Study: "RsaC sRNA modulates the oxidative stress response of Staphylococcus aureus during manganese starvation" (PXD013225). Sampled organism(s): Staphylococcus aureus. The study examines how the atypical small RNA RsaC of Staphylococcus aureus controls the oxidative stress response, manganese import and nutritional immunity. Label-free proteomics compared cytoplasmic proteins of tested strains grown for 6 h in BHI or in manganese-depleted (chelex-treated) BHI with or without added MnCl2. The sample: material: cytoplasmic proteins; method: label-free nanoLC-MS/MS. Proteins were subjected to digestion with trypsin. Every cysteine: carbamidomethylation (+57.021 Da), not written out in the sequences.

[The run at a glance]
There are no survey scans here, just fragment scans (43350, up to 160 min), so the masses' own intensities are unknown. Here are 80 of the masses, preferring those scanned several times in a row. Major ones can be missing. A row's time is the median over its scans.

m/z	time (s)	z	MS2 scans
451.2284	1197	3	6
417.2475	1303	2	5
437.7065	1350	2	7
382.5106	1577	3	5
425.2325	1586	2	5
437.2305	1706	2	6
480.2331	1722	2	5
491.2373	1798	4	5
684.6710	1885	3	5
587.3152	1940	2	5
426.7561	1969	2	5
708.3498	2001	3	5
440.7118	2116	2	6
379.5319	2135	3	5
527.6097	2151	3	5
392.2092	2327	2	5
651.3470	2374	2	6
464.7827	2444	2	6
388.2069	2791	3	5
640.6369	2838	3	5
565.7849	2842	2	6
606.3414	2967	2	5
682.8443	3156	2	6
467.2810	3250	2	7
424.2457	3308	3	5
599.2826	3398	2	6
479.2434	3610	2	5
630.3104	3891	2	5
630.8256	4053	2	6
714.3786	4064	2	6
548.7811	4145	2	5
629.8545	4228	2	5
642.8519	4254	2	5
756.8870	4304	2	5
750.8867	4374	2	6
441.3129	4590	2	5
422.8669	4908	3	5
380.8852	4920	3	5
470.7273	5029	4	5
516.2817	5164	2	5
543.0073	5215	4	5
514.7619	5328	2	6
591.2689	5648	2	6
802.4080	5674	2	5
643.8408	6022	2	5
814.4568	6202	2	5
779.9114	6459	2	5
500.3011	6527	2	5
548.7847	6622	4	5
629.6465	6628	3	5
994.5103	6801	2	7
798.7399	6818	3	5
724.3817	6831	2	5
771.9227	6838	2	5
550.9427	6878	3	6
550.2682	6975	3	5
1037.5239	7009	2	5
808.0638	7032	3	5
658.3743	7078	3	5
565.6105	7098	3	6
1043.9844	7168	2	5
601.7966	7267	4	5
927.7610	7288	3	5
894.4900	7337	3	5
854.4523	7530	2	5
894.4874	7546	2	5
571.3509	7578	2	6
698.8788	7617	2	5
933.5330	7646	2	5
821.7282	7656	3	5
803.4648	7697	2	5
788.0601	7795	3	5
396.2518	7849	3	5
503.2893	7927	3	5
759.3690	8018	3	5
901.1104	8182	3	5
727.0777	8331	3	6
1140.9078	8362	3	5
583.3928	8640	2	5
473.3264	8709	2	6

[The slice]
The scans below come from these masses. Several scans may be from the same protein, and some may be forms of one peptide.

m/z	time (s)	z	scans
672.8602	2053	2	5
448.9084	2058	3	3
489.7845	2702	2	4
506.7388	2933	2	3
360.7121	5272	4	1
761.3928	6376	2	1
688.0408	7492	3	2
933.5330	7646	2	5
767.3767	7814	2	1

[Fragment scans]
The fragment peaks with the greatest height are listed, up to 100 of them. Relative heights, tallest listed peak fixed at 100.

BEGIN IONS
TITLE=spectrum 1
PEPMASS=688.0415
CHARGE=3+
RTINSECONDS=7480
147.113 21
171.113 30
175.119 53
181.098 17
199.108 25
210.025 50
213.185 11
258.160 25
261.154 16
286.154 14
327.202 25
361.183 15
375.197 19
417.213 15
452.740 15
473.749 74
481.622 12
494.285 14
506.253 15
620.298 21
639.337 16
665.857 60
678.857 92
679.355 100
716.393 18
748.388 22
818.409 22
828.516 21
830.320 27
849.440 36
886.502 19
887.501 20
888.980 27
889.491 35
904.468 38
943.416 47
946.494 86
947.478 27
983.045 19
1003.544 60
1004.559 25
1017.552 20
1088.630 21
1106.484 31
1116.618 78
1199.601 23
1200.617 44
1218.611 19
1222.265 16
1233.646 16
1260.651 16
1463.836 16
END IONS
Fragment matches:
ion	m/z
y1	147.113
y3	261.154
y6	506.253
y7	620.298
y8	748.388
y9	849.440
y10	946.494
y10++	473.749
y17++	888.980
b2	286.154
b7	904.468
b7++	452.740
b8	1003.544
b9	1116.618
a2	258.160
PTK internal	327.202
Sequence: VWIYRGEVLPTKNTSGGGK
Reliability: 99%

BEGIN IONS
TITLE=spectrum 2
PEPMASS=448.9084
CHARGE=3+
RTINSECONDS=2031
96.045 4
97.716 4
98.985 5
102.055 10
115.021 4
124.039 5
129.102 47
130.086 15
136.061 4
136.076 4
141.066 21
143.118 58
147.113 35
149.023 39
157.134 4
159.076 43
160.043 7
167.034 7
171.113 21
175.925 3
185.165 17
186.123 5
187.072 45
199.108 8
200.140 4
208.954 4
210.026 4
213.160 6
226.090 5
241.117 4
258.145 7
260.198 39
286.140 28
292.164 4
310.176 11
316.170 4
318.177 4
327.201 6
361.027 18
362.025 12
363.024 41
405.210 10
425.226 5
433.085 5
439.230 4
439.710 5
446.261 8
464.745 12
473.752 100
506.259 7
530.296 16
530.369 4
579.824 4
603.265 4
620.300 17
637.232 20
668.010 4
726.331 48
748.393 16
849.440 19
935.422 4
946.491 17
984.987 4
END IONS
Against scan 1, this peptide measures about 717.40 Da lighter. The peaks in common include that scan's y1, y6, y7, y8, y9, y10 and y10++. Shifted by that mass: that scan's b7 to 187.072 (b2 here), b8 to 286.140 (b3 here).
Fragment matches:
ion	m/z
y1	147.113
y4	318.177
y5	405.210
y6	506.259
y7	620.300
y8	748.393
y9	849.440
y9++	425.226
y10	946.491
y10++	473.752
y11++	530.296
y12++	579.824
b2	187.072
b3	286.140
y1-H2O	129.102
y1-NH3	130.086
y2-H2O	186.123
y10-H2O++	464.745
a2	159.076
a3	258.145
PT-CO internal	171.113
VL-CO internal	185.165
PT internal	199.108
VL internal	213.160
PTK internal	327.201
E immonium	102.055
Sequence: GEVLPTKNTSGGGK
Reliability: 99%

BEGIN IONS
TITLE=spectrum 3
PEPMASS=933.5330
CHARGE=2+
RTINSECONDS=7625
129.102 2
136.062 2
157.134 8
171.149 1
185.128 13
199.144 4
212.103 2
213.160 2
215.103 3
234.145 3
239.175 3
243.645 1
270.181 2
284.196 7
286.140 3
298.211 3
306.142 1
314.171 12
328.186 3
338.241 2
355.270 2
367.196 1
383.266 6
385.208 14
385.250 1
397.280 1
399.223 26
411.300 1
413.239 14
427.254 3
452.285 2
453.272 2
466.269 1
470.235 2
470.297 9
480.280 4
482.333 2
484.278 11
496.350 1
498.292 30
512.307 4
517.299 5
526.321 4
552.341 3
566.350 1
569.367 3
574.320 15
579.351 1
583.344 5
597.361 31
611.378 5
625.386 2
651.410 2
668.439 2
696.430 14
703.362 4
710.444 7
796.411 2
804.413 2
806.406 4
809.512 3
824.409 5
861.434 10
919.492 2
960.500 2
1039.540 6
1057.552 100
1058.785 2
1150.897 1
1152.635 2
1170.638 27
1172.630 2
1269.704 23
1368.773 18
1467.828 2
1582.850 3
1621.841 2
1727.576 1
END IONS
Fragment matches:
ion	m/z
y2	234.145
y5	517.299
y6	574.320
y7	703.362
y8	804.413
y9	861.434
y10	960.500
y11	1057.552
y12	1170.638
y13	1269.704
y14	1368.773
b2	185.128
b3	284.196
b4	399.223
b5	498.292
b6	597.361
b7	696.430
b8	809.512
y1-H2O	129.102
y11-H2O	1039.540
y12-H2O	1152.635
b5-H2O	480.280
b6-H2O	579.351
a2	157.134
a5	470.297
a6	569.367
VV-CO internal	171.149
VV internal	199.144
IV internal	213.160
VD internal	215.103
VVV internal	298.211
VDV internal	314.171
IVD internal	328.186
VVVI internal	411.300
VDVV internal	413.239
IVDV internal	427.254
Sequence: AIVDVVVIPVGTEGPSVSK
Reliability: 99%

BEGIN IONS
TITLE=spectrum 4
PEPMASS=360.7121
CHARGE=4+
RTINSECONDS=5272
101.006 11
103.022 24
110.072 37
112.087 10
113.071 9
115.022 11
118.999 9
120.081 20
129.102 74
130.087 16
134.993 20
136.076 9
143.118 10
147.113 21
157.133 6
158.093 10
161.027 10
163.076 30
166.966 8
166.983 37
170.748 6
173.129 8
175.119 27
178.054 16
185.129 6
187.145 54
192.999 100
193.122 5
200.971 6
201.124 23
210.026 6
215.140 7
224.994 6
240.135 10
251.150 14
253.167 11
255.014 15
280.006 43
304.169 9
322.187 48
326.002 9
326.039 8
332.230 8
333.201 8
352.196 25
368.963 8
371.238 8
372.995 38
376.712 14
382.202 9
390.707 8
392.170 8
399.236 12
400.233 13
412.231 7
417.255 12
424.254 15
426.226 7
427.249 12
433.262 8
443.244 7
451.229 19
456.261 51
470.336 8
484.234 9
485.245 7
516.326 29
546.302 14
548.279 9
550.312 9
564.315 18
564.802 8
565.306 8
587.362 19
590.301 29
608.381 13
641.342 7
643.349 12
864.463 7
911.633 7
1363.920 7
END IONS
Fragment matches: -
Sequence: no reliable match

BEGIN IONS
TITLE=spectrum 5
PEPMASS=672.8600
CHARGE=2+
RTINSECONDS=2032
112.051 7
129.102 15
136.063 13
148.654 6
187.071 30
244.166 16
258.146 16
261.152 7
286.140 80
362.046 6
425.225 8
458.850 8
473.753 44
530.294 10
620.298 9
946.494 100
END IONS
Same neutral mass as scan 2, in a different charge state and at about the same time. Recurring here: scan 2's b2, b3, y7, y9++, y10, y10++ and y11++.
Fragment matches:
ion	m/z
y3	261.152
y7	620.298
y9++	425.225
y10	946.494
y10++	473.753
y11++	530.294
b2	187.071
b3	286.140
y1-H2O	129.102
a3	258.146
Sequence: GEVLPTKNTSGGGK
Reliability: 90%

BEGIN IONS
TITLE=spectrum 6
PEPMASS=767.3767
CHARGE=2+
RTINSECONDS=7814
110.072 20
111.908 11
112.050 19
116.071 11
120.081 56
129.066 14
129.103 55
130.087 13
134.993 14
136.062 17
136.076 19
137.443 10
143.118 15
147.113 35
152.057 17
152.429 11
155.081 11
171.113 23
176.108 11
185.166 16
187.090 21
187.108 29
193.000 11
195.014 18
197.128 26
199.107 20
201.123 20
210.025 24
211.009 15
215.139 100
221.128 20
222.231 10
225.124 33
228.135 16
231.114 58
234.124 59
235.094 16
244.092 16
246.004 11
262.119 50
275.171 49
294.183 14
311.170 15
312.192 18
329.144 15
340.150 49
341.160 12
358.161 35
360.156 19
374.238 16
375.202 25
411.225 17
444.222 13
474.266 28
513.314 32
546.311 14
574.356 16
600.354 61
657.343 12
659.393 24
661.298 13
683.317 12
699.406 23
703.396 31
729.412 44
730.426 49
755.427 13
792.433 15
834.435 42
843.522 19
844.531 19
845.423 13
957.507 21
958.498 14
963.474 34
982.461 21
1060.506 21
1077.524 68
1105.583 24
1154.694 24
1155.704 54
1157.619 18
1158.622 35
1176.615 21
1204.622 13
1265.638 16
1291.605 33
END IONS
Fragment matches:
ion	m/z
y1	147.113
y3	275.171
y4	374.238
y6	574.356
y7	703.396
y8	834.435
y9	963.474
y10	1077.524
y12	1291.605
b3	358.161
y1-H2O	129.103
y1-NH3	130.087
y2-NH3	201.123
y10-NH3	1060.506
b2-H2O	225.124
b3-H2O	340.150
a2	215.139
VGA internal	228.135
DVN internal	329.144
Sequence: EIDVNEMESLVGAK
Reliability: 99%

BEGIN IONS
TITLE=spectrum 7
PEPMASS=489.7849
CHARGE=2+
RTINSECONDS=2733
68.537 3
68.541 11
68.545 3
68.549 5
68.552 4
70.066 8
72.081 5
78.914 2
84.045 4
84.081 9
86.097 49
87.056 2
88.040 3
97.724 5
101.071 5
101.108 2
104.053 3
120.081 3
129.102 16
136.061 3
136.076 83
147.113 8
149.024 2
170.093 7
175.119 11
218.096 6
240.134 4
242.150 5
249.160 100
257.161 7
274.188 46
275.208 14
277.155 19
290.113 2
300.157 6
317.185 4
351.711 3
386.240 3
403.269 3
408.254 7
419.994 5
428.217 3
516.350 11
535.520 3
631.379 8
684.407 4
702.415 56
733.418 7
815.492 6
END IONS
Fragment matches:
ion	m/z
y1	147.113
y2	275.208
y3	403.269
y4	516.350
y5	631.379
y6	702.415
y6++	351.711
y7	815.492
y7++	408.254
b2	277.155
y1-H2O	129.102
y3-NH3	386.240
y6-H2O	684.407
a2	249.160
IQ internal	242.150
QK internal	257.161
IAD internal	300.157
ADIQ internal	428.217
Q-NH3 immonium	84.045
K-NH3 immonium	84.081
L/I immonium	86.097
D immonium	88.040
Q immonium	101.071
K immonium	101.108
Y immonium	136.076
Sequence: YIADIQKK
Reliability: 99%

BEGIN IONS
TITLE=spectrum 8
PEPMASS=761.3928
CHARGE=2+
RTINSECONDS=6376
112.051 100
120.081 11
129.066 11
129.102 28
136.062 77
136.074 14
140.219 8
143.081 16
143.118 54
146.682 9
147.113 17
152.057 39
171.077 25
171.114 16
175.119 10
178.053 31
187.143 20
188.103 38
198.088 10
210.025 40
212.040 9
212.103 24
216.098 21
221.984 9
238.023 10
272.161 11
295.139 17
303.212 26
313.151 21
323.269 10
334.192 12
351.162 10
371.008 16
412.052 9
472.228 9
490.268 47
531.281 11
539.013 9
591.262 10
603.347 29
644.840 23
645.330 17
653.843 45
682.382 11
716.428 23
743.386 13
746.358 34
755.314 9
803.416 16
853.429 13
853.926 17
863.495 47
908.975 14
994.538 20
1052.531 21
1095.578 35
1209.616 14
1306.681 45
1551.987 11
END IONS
Fragment matches:
ion	m/z
y1	147.113
y5	490.268
y6	603.347
y7	716.428
y8	863.495
y9	994.538
y10	1095.578
y11	1209.616
y12	1306.681
y12++	653.843
b2	216.098
b3	313.151
y1-H2O	129.102
y12-H2O++	644.840
y12-NH3++	645.330
b2-H2O	198.088
b3-H2O	295.139
a2	188.103
PNTMF internal	591.262
F immonium	120.081
Sequence: NTPNTMFLIGSAQK
Reliability: 99%

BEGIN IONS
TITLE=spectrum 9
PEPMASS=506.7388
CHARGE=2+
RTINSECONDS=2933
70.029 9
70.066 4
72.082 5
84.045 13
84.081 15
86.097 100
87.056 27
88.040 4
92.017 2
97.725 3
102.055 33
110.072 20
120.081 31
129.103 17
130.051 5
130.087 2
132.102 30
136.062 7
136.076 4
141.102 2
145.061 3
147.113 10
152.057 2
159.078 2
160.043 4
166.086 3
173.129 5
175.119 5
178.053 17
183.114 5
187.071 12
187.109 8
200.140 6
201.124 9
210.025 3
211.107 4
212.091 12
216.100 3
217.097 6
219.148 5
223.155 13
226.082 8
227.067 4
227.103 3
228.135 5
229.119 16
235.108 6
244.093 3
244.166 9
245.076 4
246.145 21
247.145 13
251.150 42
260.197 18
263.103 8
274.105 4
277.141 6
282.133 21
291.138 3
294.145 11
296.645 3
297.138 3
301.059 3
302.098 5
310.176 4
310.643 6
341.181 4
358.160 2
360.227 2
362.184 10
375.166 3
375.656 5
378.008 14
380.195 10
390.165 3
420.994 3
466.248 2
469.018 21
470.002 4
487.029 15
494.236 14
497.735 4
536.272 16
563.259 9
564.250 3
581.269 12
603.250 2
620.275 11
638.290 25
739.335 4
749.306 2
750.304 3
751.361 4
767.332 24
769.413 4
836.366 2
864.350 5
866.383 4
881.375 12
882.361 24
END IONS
Fragment matches:
ion	m/z
y1	132.102
y2	246.145
b2	251.150
b3	380.195
b4	494.236
b5	581.269
b5++	291.138
b6	638.290
b7	767.332
b8	881.375
y2-H2O	228.135
y2-NH3	229.119
y3-NH3	358.160
b3-H2O	362.184
b5-H2O	563.259
b5-H2O++	282.133
b6-H2O	620.275
b6-H2O++	310.643
b7-NH3	750.304
b7-H2O++	375.166
b7-NH3++	375.656
b8-NH3	864.350
a2	223.155
a7	739.335
precursor-H2O++	497.735
SG internal	145.061
GE-CO internal	159.078
GE internal	187.071
EN-CO internal	216.100
EN-H2O internal	226.082
EN internal	244.093
SGE internal	274.105
E-H2O immonium	84.045
L/I immonium	86.097
N immonium	87.056
E immonium	102.055
H immonium	110.072
Sequence: HLENSGENL
Reliability: 99%

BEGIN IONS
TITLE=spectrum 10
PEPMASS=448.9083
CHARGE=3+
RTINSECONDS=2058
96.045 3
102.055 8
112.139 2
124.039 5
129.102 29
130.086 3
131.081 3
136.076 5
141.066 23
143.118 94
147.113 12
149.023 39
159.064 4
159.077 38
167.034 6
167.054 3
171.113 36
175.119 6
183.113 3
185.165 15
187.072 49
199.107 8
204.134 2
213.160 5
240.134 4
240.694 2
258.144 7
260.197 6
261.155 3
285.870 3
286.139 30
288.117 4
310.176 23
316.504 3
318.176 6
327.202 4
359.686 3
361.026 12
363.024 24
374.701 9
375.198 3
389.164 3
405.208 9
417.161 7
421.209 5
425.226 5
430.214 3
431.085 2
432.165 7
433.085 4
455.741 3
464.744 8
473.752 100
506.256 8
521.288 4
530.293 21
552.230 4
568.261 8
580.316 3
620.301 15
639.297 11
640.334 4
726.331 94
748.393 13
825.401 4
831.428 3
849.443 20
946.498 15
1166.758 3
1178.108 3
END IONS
The same precursor as scan 2 and at about the same time. Shared peaks include scan 2's y6, y7, y8, y9, y9++, y10, y10++ and y11++.
Fragment matches:
ion	m/z
y1	147.113
y2	204.134
y3	261.155
y3++	131.081
y4	318.176
y5	405.208
y6	506.256
y7	620.301
y8	748.393
y8++	374.701
y9	849.443
y9++	425.226
y10	946.498
y10++	473.752
y11++	530.293
b2	187.072
b3	286.139
y1-H2O	129.102
y1-NH3	130.086
y9-H2O	831.428
y10-H2O++	464.744
y11-H2O++	521.288
a2	159.077
a3	258.144
PT-CO internal	171.113
VL-CO internal	185.165
PT internal	199.107
VL internal	213.160
PTK internal	327.202
E immonium	102.055
Sequence: GEVLPTKNTSGGGK
Reliability: 99%

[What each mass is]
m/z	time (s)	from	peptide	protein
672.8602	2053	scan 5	GEVLPTKNTSGGGK	rpsC
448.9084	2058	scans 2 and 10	GEVLPTKNTSGGGK	rpsC
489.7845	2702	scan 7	YIADIQKK	Thiamine-binding protein domain-containing protein (A0A5S9I3Y3)
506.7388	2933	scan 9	HLENSGENL	Thiamine-binding protein domain-containing protein (A0A5S9I3Y3)
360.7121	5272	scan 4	unlabelled	-
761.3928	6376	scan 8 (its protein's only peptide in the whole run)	NTPNTMFLIGSAQK	fmtA (rests on one peptide)
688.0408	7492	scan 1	VWIYRGEVLPTKNTSGGGK	rpsC
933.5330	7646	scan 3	AIVDVVVIPVGTEGPSVSK	Thiamine-binding protein domain-containing protein (A0A5S9I3Y3)
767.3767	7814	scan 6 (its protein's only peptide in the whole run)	EIDVNEMESLVGAK	Cytosolic protein (W8U2C4) (rests on one peptide)

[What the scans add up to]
- Scans 1, 2, 5 and 10: 2 peptides of Small ribosomal subunit protein uS3 (rpsC, P66552). These scans cover residues 199-217 of its 217 residues.
- Scans 3, 7 and 9: 3 peptides of Thiamine-binding protein domain-containing protein (TMSFP482_14690, A0A5S9I3Y3). These scans cover residues 2-28 and 101-109 of its 109 residues.